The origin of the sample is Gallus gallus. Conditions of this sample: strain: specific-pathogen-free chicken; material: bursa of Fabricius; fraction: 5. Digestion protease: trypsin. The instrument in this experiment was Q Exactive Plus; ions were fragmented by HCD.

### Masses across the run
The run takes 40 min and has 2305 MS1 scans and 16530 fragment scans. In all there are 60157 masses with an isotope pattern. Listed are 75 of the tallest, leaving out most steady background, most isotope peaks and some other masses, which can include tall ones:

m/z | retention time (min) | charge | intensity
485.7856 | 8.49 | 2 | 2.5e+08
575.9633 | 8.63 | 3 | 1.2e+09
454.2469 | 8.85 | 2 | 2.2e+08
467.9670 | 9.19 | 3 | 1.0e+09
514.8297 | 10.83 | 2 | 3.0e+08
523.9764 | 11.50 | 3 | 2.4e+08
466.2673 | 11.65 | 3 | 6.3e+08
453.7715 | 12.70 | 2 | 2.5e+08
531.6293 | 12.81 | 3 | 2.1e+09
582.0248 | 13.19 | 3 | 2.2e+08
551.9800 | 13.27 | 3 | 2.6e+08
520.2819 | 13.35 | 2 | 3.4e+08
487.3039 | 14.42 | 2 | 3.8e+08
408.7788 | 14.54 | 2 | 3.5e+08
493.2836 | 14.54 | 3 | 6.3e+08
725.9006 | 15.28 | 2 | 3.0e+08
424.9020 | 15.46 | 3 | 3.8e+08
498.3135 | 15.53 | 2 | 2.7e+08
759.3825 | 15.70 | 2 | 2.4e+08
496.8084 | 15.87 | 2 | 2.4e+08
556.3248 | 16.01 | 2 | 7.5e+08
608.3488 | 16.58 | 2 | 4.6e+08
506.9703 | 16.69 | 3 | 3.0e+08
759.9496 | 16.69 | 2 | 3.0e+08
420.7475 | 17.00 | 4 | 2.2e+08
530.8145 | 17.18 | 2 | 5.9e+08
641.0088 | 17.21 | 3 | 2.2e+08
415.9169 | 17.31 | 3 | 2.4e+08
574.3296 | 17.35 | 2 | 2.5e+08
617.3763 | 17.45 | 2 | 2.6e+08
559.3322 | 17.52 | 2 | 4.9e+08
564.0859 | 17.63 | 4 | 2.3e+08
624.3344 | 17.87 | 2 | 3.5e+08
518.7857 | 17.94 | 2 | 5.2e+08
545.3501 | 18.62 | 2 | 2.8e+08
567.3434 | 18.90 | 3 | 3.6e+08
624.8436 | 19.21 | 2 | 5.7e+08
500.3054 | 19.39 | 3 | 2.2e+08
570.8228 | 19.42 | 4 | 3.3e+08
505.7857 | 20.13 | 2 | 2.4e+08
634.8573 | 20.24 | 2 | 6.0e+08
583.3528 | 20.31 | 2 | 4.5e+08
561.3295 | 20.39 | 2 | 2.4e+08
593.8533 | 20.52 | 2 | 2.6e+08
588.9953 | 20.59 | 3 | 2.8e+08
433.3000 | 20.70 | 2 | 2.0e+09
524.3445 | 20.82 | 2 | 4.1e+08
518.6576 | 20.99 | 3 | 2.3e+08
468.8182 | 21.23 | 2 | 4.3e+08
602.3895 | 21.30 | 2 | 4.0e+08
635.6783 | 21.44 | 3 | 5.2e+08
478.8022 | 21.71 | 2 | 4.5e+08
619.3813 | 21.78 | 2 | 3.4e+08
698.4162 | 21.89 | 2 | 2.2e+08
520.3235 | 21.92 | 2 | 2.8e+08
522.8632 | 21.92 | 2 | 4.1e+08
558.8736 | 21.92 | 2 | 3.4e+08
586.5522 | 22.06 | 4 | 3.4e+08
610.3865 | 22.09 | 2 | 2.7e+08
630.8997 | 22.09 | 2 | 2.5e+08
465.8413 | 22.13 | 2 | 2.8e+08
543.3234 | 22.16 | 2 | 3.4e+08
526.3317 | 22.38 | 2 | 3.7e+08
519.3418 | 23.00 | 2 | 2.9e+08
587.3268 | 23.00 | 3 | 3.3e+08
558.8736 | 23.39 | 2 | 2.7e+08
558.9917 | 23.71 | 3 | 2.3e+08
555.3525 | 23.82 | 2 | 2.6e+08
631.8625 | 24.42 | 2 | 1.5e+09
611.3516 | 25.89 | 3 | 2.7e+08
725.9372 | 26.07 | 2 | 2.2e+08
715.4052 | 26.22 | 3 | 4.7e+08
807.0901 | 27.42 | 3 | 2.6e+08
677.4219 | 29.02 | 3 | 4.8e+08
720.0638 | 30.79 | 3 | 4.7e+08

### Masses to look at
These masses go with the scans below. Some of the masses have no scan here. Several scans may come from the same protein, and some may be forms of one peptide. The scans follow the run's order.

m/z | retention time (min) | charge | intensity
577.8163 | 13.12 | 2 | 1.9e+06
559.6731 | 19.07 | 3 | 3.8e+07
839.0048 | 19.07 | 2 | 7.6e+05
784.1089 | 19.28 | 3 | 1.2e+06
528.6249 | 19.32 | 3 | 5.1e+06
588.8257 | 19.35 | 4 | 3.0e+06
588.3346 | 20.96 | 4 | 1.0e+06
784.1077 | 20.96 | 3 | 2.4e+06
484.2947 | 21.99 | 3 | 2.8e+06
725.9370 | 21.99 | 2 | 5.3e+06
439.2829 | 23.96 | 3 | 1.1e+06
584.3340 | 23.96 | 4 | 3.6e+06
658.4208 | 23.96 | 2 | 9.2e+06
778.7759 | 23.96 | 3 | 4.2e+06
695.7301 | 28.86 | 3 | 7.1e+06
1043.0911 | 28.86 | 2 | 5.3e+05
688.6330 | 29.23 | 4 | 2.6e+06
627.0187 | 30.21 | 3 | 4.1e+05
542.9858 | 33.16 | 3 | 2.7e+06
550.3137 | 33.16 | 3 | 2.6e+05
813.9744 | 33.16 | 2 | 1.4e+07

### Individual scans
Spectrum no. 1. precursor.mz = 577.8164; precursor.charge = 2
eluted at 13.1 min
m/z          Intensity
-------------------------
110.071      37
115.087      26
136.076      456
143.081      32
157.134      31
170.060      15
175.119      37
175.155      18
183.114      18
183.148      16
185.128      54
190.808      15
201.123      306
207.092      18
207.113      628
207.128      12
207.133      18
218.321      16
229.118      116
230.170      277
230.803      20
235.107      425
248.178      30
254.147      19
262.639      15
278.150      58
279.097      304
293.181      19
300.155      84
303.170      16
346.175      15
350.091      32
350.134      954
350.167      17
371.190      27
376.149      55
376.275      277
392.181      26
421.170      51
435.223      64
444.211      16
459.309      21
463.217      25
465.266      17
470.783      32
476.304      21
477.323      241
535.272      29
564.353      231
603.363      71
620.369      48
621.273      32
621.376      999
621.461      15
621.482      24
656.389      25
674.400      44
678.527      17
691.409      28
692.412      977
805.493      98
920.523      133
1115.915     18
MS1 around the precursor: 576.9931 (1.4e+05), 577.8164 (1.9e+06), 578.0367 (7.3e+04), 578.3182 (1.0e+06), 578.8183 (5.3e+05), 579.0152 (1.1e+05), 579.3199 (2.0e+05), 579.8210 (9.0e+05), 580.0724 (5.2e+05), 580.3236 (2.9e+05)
Top candidate: AYDIAGSTK[TMT6plex]
Confidence in the match: 99%
Protein: DNA topoisomerase 2-alpha (TOP2A, O42130)
Explained peaks: 621.376 = y4 | 692.412 = y5 | 350.134 = b3 | 207.113 = a2 | 136.076 = imm(Y) | 235.107 = b2 | 201.123 = int(DI-CO) | 279.097 = int(YD) | 376.275 = y1 | 230.170 = tag ion | 477.323 = y2 | 564.353 = y3 | 920.523 = y7 | 229.118 = int(DI) | 805.493 = y6 | 300.155 = int(DIA) | 603.363 = y4-H2O | 435.223 = a4 | 185.128 = int(IA) | 674.400 = y5-H2O | 157.134 = int(IA-CO) | 392.181 = int(YDI) | 463.217 = b4 | 459.309 = y2-H2O

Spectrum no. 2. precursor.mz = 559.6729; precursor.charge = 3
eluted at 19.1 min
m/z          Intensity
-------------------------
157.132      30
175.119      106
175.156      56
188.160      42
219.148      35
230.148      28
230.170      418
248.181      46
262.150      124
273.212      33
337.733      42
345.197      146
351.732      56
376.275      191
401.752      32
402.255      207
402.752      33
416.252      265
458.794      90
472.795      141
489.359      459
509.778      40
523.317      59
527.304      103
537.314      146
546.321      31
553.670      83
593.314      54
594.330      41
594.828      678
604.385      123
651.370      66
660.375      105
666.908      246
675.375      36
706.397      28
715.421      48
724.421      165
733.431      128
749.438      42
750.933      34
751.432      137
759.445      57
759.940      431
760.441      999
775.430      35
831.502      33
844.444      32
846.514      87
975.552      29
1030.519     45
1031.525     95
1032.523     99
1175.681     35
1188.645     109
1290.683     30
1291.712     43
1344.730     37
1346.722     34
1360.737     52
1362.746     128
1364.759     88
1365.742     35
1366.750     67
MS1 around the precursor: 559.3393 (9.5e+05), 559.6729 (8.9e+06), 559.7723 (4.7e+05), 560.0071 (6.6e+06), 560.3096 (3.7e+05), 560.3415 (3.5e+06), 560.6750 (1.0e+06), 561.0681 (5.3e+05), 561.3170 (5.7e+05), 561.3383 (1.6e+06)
Top candidate: [TMT6plex]-DK[TMT6plex]ELEDLK[TMT6plex]
Confidence in the match: 99%
Protein: DNA topoisomerase 2-alpha (TOP2A, O42130)
Explained peaks: 594.828 = b6++ | 489.359 = y2 | 230.170 = tag ion | 416.252 = b3++ | 666.908 = y7++ | 376.275 = y1 | 345.197 = b1 | 537.314 = b5++ | 472.795 = b4++ | 733.431 = y4 | 604.385 = y3 | 1188.645 = b6 | 846.514 = y5 | 553.670 = precursor-H2O+++ | 651.370 = b7++ | 351.732 = b2++ | 715.421 = y4-H2O | 831.502 = b3 | 975.552 = y6

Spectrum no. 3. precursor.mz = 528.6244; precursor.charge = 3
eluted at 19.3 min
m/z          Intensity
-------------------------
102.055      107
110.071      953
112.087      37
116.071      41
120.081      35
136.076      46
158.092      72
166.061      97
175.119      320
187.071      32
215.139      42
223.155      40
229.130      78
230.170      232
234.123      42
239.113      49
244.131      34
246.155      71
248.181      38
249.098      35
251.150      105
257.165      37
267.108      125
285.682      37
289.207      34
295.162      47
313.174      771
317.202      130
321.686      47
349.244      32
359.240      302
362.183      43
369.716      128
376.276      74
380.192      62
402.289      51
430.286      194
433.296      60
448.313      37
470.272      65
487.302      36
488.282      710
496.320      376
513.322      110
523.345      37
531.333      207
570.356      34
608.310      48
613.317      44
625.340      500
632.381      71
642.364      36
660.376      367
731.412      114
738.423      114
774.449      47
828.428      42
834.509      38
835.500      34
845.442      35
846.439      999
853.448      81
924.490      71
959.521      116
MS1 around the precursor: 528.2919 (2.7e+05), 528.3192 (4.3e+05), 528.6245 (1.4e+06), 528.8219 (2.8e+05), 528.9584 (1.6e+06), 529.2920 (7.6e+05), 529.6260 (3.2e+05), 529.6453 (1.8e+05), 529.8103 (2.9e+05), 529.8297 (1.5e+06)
Top candidate: no reliable match

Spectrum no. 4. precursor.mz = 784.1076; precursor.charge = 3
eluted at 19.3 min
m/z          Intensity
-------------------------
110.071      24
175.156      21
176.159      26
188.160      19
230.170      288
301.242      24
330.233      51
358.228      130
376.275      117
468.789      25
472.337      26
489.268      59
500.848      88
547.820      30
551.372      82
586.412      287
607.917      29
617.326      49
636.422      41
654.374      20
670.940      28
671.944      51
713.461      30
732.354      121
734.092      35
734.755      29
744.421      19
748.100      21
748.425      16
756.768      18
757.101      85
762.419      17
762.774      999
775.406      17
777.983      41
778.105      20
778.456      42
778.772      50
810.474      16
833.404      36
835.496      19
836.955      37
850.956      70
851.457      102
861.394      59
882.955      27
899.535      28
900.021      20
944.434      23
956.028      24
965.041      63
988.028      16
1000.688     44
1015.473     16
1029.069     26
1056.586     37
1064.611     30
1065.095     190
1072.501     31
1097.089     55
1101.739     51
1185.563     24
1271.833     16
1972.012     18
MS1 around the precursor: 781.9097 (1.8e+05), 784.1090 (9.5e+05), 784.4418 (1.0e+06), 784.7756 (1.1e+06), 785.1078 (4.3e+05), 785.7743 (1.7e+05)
Top candidate: [TMT6plex]-QMQDEM[Oxidation]AGITGK[TMT6plex]PLK[TMT6plex]
Confidence in the match: 99%
Protein: DNA topoisomerase 2-alpha (TOP2A, O42130)
Explained peaks: 762.774 = precursor-CH4SO+++ | 230.170 = tag ion | 586.412 = y3 | 358.228 = b1 | 732.354 = b4 | 376.275 = y1 | 500.848 = y5++ | 551.372 = y6++ | 861.394 = b5 | 489.268 = b2 | 1101.739 = y6 | 671.944 = y9++ | 330.233 = a1 | 617.326 = b3 | 1000.688 = y5 | 636.422 = y8++ | 833.404 = a5 | 607.917 = y7++ | 882.955 = b12++ | 472.337 = y4++ | 944.434 = b6-CH4SO | 778.105 = precursor-H2O+++ | 1271.833 = y8 | 1015.473 = b7-CH4SO | 988.028 = b14++

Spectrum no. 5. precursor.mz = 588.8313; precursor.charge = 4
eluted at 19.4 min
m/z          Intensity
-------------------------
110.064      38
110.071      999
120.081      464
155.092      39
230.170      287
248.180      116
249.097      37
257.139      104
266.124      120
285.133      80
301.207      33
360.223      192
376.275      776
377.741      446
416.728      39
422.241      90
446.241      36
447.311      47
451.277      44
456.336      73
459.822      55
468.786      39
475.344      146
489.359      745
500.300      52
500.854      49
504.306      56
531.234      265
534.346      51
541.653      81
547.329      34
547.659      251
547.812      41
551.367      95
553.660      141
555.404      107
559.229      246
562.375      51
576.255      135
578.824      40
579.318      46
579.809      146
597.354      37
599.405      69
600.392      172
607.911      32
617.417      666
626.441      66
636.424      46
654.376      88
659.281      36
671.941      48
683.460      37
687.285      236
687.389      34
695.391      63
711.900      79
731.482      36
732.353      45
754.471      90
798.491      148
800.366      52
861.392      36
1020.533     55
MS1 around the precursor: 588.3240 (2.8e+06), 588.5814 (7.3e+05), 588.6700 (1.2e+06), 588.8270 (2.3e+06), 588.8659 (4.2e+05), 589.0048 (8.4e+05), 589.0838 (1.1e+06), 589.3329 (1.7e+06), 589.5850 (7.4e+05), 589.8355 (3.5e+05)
Top candidate: [TMT6plex]-QMQDEM[Oxidation]AGITGK[TMT6plex]PLK[TMT6plex] picked at isotope +2
Confidence in the match: 98%
Protein: DNA topoisomerase 2-alpha (TOP2A, O42130)
Explained peaks: 376.275 = y1 | 489.359 = y2 | 230.170 = tag ion | 551.367 = y6++ | 599.405 = y7-NH3++ | 500.854 = y5++ | 671.941 = y9++ | 636.424 = y8++ | 732.353 = b4 | 861.392 = b5 | 607.911 = y7++

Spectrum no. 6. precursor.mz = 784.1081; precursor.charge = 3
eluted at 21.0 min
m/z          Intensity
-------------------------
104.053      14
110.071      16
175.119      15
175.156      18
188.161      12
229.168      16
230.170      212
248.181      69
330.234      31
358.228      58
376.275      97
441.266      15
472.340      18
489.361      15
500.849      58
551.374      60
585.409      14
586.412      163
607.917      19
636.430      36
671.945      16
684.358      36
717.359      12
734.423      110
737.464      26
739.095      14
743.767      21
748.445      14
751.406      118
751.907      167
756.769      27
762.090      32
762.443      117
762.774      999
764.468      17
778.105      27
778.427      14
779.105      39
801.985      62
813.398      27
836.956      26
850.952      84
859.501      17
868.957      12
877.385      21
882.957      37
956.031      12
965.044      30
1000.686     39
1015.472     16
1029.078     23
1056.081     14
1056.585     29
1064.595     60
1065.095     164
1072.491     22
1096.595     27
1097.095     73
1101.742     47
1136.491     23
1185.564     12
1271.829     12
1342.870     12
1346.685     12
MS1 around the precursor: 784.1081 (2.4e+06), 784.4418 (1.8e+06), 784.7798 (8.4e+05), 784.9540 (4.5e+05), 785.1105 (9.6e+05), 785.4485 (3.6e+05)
The same precursor as scan 4, but 2 min later. A modification may sit on another residue here, which would move the fragments between the two sites. Shared peaks include that scan's y5, y5++, y6, y6++, y7++, y8, y8++ and y9++.
Top candidate: [TMT6plex]-QM[Oxidation]QDEMAGITGK[TMT6plex]PLK[TMT6plex]
Confidence in the match: 99%
Protein: DNA topoisomerase 2-alpha (TOP2A, O42130)
Explained peaks: 762.774 = precursor-CH4SO+++ | 230.170 = tag ion | 586.412 = y3 | 376.275 = y1 | 801.985 = y11++ | 551.374 = y6++ | 500.849 = y5++ | 358.228 = b1 | 1101.742 = y6 | 1000.686 = y5 | 882.957 = b12++ | 636.430 = y8++ | 330.234 = a1 | 813.398 = b5-CH4SO | 778.105 = precursor-H2O+++ | 737.464 = y10++ | 1136.491 = b8 | 1072.491 = b8-CH4SO | 877.385 = b5 | 607.917 = y7++ | 472.340 = y4++ | 859.501 = y12++ | 671.945 = y9++ | 1015.472 = b7-CH4SO | 489.361 = y2 | 441.266 = b2-CH4SO | 104.053 = imm(M) | 778.427 = precursor-NH3+++ | 1271.829 = y8 | 1342.870 = y9

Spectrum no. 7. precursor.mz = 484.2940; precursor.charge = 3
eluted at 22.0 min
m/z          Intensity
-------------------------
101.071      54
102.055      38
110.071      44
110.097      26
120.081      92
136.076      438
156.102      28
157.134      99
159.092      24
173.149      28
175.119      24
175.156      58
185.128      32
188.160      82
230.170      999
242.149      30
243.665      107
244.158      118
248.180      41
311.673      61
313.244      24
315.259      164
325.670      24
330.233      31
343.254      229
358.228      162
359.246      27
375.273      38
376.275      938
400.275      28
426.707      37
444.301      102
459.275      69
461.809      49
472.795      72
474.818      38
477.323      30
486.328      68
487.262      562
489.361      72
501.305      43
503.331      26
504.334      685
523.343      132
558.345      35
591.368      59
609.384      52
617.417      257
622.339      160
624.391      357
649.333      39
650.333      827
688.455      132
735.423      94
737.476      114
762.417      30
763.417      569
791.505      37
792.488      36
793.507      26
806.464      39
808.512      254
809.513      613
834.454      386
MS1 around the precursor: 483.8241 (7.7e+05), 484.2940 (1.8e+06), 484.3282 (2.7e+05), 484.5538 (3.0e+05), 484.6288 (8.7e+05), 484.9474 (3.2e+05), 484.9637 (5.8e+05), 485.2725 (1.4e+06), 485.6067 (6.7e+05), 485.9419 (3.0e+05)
Top candidate: [TMT6plex]-QEYLALQK[TMT6plex]
Confidence in the match: 99%
Protein: La-related protein 7 (LARP7, A0A8V0XBH7)
Explained peaks: 230.170 = tag ion | 376.275 = y1 | 650.333 = b3 | 504.334 = y2 | 763.417 = b4 | 136.076 = imm(Y) | 834.454 = b5 | 617.417 = y3 | 358.228 = b1 | 622.339 = a3 | 688.455 = y4 | 244.158 = y2-NH3++ | 157.134 = int(LA-CO) | 735.423 = a4 | 459.275 = a2 | 101.071 = imm(Q) | 806.464 = a5 | 102.055 = imm(E) | 185.128 = int(LA) | 330.233 = a1 | 242.149 = int(LQ) | 359.246 = y1-NH3

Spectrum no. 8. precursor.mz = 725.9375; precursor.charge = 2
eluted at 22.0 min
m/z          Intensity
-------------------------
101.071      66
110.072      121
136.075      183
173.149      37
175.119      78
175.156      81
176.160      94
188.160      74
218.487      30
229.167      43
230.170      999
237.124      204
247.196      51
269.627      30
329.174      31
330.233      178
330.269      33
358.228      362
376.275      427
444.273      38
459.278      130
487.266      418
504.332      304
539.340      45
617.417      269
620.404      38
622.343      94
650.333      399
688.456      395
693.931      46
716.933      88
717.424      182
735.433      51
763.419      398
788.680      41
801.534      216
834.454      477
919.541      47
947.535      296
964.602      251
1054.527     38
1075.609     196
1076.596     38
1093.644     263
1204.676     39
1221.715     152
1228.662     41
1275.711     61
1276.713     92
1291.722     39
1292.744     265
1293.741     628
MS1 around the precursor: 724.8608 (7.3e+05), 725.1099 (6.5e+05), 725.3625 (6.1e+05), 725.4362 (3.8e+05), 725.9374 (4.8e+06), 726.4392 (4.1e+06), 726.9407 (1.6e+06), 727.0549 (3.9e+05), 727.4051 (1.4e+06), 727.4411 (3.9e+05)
Same neutral mass as scan 7, at another charge and at about the same time. The peaks in common include scan 7's b1, b3, b4, b5, y1, y2, y3 and y4.
Top candidate: [TMT6plex]-QEYLALQK[TMT6plex]
Confidence in the match: 99%
Protein: La-related protein 7 (LARP7, A0A8V0XBH7)
Explained peaks: 230.170 = tag ion | 834.454 = b5 | 376.275 = y1 | 487.266 = b2 | 650.333 = b3 | 763.419 = b4 | 688.456 = y4 | 358.228 = b1 | 504.332 = y2 | 947.535 = b6 | 617.417 = y3 | 1093.644 = y7 | 964.602 = y6 | 801.534 = y5 | 136.075 = imm(Y) | 717.424 = precursor-NH3++ | 330.233 = a1 | 459.278 = a2 | 622.343 = a3 | 716.933 = precursor-H2O++ | 101.071 = imm(Q) | 919.541 = a6

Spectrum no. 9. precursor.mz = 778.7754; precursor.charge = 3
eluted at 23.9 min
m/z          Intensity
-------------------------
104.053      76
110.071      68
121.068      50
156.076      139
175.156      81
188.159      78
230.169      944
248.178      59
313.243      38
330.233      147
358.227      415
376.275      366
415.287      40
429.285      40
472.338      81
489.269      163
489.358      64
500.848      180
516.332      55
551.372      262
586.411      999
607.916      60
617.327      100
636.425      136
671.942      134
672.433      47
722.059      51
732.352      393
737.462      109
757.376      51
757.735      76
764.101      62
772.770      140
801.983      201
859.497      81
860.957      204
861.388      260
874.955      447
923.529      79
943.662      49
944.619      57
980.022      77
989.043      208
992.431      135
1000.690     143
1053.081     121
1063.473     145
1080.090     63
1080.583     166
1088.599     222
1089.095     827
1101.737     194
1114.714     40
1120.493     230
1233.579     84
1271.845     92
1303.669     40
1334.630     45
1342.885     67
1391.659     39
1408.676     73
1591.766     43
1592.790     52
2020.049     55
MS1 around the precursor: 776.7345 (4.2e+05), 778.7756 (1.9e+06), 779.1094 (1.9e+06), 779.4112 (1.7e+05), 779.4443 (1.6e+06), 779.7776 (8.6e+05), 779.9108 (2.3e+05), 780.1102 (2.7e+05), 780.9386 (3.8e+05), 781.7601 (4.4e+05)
Relative to scan 4, the neutral mass is about 16.00 Da lighter. Recurring here: scan 4's y5, y5++, y6, y6++, y7++, y8, y8++ and y9++. Shifted by that mass, divided by the ion's charge: scan 4's b12++ to 874.955, b14++ to 980.022.
Top candidate: [TMT6plex]-QMQDEMAGITGK[TMT6plex]PLK[TMT6plex]
Confidence in the match: 99%
Protein: DNA topoisomerase 2-alpha (TOP2A, O42130)
Explained peaks: 586.411 = y3 | 230.169 = tag ion | 874.955 = b12++ | 358.227 = b1 | 732.352 = b4 | 376.275 = y1 | 551.372 = y6++ | 861.388 = b5 | 1120.493 = b8 | 989.043 = y14++ | 801.983 = y11++ | 1101.737 = y6 | 500.848 = y5++ | 489.269 = b2 | 330.233 = a1 | 1063.473 = b7 | 1000.690 = y5 | 772.770 = precursor-H2O+++ | 636.425 = y8++ | 992.431 = b6 | 671.942 = y9++ | 737.462 = y10++ | 617.327 = b3 | 1271.845 = y8 | 1233.579 = b9 | 859.497 = y12++ | 472.338 = y4++ | 923.529 = y13++ | 980.022 = b14++ | 104.053 = imm(M) | 1342.885 = y9 | 489.358 = y2 | 607.916 = y7++ | 516.332 = int(TGK[TMT6plex]) | 943.662 = y4 | 1334.630 = b10 | 415.287 = int(GK[TMT6plex]) | 1391.659 = b11

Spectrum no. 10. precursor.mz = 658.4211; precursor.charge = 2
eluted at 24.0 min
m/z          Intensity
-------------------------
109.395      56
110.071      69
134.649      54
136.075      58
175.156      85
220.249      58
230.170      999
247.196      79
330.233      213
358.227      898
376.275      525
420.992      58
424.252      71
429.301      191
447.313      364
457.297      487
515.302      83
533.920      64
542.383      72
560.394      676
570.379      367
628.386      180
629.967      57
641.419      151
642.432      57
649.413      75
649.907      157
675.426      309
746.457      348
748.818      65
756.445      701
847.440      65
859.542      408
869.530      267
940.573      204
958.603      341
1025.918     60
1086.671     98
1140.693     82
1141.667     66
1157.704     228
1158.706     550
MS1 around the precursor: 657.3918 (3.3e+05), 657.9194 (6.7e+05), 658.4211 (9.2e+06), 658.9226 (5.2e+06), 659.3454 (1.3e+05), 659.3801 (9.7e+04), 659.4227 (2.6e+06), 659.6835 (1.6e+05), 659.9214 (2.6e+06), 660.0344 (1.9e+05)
Top candidate: [TMT6plex]-QVLADIAK[TMT6plex]
Confidence in the match: 99%
Protein: La-related protein 7 (LARP7, A0A8V0XBH7)
Explained peaks: 230.170 = tag ion | 358.227 = b1 | 756.445 = b5 | 560.394 = y3 | 376.275 = y1 | 457.297 = b2 | 859.542 = y6 | 570.379 = b3 | 447.313 = y2 | 746.457 = y5 | 958.603 = y7 | 675.426 = y4 | 869.530 = b6 | 330.233 = a1 | 940.573 = b7 | 429.301 = a2 | 649.907 = precursor-NH3++ | 641.419 = b4 | 649.413 = precursor-H2O++ | 542.383 = a3

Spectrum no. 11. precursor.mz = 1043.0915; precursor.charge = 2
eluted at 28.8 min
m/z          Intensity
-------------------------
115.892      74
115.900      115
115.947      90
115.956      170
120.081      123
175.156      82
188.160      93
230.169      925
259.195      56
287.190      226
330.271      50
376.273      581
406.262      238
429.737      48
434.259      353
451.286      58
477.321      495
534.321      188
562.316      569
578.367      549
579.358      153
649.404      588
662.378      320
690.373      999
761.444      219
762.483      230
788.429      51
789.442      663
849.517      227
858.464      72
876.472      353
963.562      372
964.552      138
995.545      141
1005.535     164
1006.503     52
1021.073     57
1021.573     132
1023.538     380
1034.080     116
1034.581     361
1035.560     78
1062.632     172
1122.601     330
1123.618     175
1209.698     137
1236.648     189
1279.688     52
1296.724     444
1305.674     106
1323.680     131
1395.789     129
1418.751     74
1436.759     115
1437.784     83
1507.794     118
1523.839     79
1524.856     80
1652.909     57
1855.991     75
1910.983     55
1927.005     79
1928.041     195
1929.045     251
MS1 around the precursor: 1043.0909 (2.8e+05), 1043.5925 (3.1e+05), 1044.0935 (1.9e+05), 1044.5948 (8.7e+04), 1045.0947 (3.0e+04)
Top candidate: [TMT6plex]-GFQQVSFVNSIATTK[TMT6plex]
Confidence in the match: 99%
Protein: DNA topoisomerase 2-alpha (TOP2A, O42130)
Explained peaks: 690.373 = b4 | 230.169 = tag ion | 789.442 = b5 | 649.404 = y4 | 376.273 = y1 | 562.316 = b3 | 578.367 = y3 | 477.321 = y2 | 1296.724 = y10 | 1023.538 = b7 | 963.562 = y7 | 1034.581 = precursor-NH3++ | 434.259 = b2 | 876.472 = b6 | 1122.601 = b8 | 662.378 = a4 | 406.262 = a2 | 762.483 = y5 | 849.517 = y6 | 287.190 = b1 | 761.444 = a5 | 1236.648 = b9 | 534.321 = a3 | 1062.632 = y8 | 1005.535 = b7-H2O | 995.545 = a7 | 1209.698 = y9 | 1323.680 = b10 | 1395.789 = y11 | 120.081 = imm(F) | 1507.794 = b12 | 1034.080 = precursor-H2O++ | 1436.759 = b11 | 1305.674 = b10-H2O | 1523.839 = y12 | 1418.751 = b11-H2O | 858.464 = b6-H2O | 259.195 = a1 | 1006.503 = b7-NH3 | 1279.688 = y10-NH3

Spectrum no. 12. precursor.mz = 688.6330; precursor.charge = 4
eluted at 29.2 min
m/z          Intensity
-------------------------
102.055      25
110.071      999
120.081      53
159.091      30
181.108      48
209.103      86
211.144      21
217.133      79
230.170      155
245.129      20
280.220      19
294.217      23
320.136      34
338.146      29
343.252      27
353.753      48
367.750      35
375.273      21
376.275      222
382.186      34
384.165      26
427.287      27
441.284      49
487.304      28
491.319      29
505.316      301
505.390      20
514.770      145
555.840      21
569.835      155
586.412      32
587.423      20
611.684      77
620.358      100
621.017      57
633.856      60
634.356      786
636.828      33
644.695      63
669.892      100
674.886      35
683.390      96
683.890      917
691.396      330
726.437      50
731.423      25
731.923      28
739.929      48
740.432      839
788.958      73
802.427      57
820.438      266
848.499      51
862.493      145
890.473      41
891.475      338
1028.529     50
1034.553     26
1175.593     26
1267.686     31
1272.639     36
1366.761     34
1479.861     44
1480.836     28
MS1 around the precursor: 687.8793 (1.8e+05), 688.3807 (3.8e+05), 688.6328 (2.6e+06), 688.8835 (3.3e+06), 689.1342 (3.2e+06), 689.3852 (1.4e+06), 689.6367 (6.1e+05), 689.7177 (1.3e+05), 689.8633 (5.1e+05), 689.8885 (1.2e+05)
Top candidate: [TMT6plex]-K[TMT6plex]FFQEEVLPFHAEWEK[TMT6plex]
Confidence in the match: 99%
Protein: Long-chain specific acyl-CoA dehydrogenase, mitochondrial (RCJMB04_19o8, Q5ZJ93)
Explained peaks: 110.071 = imm(H) | 683.890 = b7++ | 740.432 = b8++ | 634.356 = b6++ | 891.475 = y5 | 691.396 = y3 | 505.316 = y2 | 820.438 = y4 | 376.275 = y1 | 230.170 = tag ion | 569.835 = b5++ | 514.770 = y6++ | 862.493 = b10++ | 209.103 = int(HA) | 217.133 = int(PF-CO) | 788.958 = b9++ | 644.695 = b12+++ | 802.427 = y4-H2O | 621.017 = b11+++ | 120.081 = imm(F) | 1028.529 = y6 | 441.284 = b3++ | 181.108 = int(HA-CO) | 1479.861 = b8 | 367.750 = b2++ | 674.886 = b7-H2O++ | 1366.761 = b7 | 320.136 = int(HAE-H2O) | 382.186 = int(PFH) | 636.828 = y8++ | 159.091 = imm(W) | 338.146 = int(HAE) | 487.304 = y2-H2O | 731.923 = b8-NH3++ | 1175.593 = y7 | 731.423 = b8-H2O++ | 102.055 = imm(E) | 294.217 = b1++ | 211.144 = int(LP) | 245.129 = int(PF) | 587.423 = b1

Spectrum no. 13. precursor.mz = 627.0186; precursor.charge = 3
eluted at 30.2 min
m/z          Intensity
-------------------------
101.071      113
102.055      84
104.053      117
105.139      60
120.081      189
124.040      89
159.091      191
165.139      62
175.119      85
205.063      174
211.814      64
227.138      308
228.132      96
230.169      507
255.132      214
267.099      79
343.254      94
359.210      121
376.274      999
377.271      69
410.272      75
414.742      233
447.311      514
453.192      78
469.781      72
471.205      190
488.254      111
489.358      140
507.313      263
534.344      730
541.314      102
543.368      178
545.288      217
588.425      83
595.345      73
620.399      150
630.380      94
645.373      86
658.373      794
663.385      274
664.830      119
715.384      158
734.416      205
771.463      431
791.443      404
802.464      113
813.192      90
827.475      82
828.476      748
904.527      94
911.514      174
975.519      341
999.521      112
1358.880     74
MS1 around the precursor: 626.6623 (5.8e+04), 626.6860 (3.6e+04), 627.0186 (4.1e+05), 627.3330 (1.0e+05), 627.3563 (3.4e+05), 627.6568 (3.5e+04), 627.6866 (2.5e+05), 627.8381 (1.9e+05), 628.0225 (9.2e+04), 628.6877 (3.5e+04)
Top candidate: [TMT6plex]-EWLIGM[Oxidation]LGAESAK[TMT6plex]
Confidence in the match: 99%
Protein: DNA topoisomerase 2-alpha (TOP2A, O42130)
Explained peaks: 376.274 = y1 | 658.373 = b3 | 828.476 = b5 | 534.344 = y3 | 447.311 = y2 | 230.169 = tag ion | 771.463 = b4 | 791.443 = y6 | 975.519 = b6 | 663.385 = y4 | 545.288 = b2 | 734.416 = y5 | 159.091 = imm(W) | 205.063 = int(GM[Oxidation]) | 911.514 = b6-CH4SO | 359.210 = b1 | 104.053 = imm(M) | 904.527 = y7 | 630.380 = a3 | 645.373 = y4-H2O | 102.055 = imm(E)

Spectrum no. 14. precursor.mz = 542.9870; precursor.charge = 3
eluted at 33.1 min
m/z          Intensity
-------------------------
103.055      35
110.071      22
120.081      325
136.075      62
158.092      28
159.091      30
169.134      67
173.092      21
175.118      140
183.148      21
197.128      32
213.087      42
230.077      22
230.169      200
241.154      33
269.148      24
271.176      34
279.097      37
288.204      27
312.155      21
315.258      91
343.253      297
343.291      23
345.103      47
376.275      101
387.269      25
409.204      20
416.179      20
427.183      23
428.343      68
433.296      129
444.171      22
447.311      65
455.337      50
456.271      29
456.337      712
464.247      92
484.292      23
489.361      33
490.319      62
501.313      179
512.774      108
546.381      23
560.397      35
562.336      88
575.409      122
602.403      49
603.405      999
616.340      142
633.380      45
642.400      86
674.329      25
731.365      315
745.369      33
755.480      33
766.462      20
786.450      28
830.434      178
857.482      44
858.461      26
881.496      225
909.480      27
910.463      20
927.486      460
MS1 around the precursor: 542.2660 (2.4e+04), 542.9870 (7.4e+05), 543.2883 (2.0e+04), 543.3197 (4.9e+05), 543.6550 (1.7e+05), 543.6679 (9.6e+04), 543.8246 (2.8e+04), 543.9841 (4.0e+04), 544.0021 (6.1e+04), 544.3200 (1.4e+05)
Top candidate: [TMT6plex]-LLFPPVDDNVLR
Confidence in the match: 99%
Protein: DNA topoisomerase 2-alpha (TOP2A, O42130)
Explained peaks: 603.405 = b3 | 456.337 = b2 | 927.486 = y8 | 120.081 = imm(F) | 731.365 = y6 | 343.253 = b1 | 230.169 = tag ion | 501.313 = y4 | 830.434 = y7 | 616.340 = y5 | 175.118 = y1 | 575.409 = a3 | 512.774 = y9++ | 464.247 = y8++ | 315.258 = a1 | 428.343 = a2 | 169.134 = int(PV-CO) | 345.103 = int(DDN) | 271.176 = y2-NH3 | 197.128 = int(PV) | 158.092 = y1-NH3 | 909.480 = y8-H2O | 288.204 = y2 | 387.269 = y3 | 484.292 = y4-NH3 | 427.183 = int(PVDD) | 444.171 = int(VDDN) | 230.077 = int(DN) | 312.155 = int(PVD) | 910.463 = y8-NH3 | 409.204 = int(PPVD)

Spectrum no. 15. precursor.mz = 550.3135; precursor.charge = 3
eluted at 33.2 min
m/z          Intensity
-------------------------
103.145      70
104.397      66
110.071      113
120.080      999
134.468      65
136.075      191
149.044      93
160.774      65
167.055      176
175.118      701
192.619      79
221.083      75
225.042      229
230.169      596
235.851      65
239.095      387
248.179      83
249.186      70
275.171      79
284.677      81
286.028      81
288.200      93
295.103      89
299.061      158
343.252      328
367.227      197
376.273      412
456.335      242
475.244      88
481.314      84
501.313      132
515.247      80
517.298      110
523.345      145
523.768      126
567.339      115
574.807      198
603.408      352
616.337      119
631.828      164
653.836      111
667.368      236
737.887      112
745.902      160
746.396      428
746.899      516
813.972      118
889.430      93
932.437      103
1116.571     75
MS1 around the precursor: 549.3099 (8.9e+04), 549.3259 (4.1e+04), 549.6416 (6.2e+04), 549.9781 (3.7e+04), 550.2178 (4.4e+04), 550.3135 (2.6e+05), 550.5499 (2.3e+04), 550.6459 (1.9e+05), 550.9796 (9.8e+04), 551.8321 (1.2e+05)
Compared with scan 14, the neutral mass is about 21.98 Da heavier. Shared peaks include that scan's b1, b2, b3, y1, y2, y4 and y5. Shifted by that mass, divided by the ion's charge: that scan's y8++ to 475.244, y9++ to 523.768.
Top candidate: [TMT6plex]-LLFPPVDDNVLR + a sodium ion in place of a proton (+21.982 Da) (site open)
Confidence in the match: 90%
Protein: DNA topoisomerase 2-alpha (TOP2A, O42130)
Explained peaks: 120.080 = imm(F) | 175.118 = y1 | 230.169 = tag ion | 603.408 = b3 | 343.252 = b1 | 456.335 = b2 | 501.313 = y4 | 523.768 = y9++ | 616.337 = y5 | 653.836 = y11++ | 932.437 = y8-NH3 | 288.200 = y2 | 475.244 = y8++ | 515.247 = y9-NH3++

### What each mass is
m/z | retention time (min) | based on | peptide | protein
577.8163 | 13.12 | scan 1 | AYDIAGSTK[TMT6plex] | TOP2A
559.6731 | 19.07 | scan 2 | [TMT6plex]-DK[TMT6plex]ELEDLK[TMT6plex] | TOP2A
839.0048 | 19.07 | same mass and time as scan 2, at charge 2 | [TMT6plex]-DK[TMT6plex]ELEDLK[TMT6plex] | TOP2A
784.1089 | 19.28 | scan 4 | [TMT6plex]-QMQDEM[Oxidation]AGITGK[TMT6plex]PLK[TMT6plex] | TOP2A
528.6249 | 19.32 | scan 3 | unknown | -
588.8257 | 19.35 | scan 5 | [TMT6plex]-QMQDEM[Oxidation]AGITGK[TMT6plex]PLK[TMT6plex] picked at isotope +2 | TOP2A
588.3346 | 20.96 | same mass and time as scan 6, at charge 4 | [TMT6plex]-QM[Oxidation]QDEMAGITGK[TMT6plex]PLK[TMT6plex] | TOP2A
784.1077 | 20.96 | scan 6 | [TMT6plex]-QM[Oxidation]QDEMAGITGK[TMT6plex]PLK[TMT6plex] | TOP2A
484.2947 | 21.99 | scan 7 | [TMT6plex]-QEYLALQK[TMT6plex] | LARP7
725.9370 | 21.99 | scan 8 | [TMT6plex]-QEYLALQK[TMT6plex] | LARP7
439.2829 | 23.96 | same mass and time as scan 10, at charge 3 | [TMT6plex]-QVLADIAK[TMT6plex] | LARP7
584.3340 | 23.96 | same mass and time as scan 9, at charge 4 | [TMT6plex]-QMQDEMAGITGK[TMT6plex]PLK[TMT6plex] | TOP2A
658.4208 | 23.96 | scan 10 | [TMT6plex]-QVLADIAK[TMT6plex] | LARP7
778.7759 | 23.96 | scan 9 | [TMT6plex]-QMQDEMAGITGK[TMT6plex]PLK[TMT6plex] | TOP2A
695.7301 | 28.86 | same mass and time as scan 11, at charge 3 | [TMT6plex]-GFQQVSFVNSIATTK[TMT6plex] | TOP2A
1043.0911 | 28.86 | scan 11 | [TMT6plex]-GFQQVSFVNSIATTK[TMT6plex] | TOP2A
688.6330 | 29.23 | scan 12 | [TMT6plex]-K[TMT6plex]FFQEEVLPFHAEWEK[TMT6plex] | Long-chain specific acyl-CoA dehydrogenase, mitochondrial (Q5ZJ93)
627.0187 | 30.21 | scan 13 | [TMT6plex]-EWLIGM[Oxidation]LGAESAK[TMT6plex] | TOP2A
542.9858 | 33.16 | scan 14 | [TMT6plex]-LLFPPVDDNVLR | TOP2A
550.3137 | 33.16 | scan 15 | [TMT6plex]-LLFPPVDDNVLR with a sodium ion in place of a proton (+21.982 Da); the site is not settled | TOP2A
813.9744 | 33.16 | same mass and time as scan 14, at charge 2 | [TMT6plex]-LLFPPVDDNVLR | TOP2A

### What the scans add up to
- Scans 1, 2, 4, 5, 6, 9, 11, 13, 14 and 15: 6 peptides of DNA topoisomerase 2-alpha (TOP2A, O42130). These scans cover residues 244-252, 308-322, 817-828, 1036-1048, 1144-1151 and 1177-1191 of its 1553 residues.
- Scans 7, 8 and 10: 2 peptides of La-related protein 7 (LARP7, A0A8V0XBH7). These scans cover residues 87-94 and 453-460 of its 650 residues.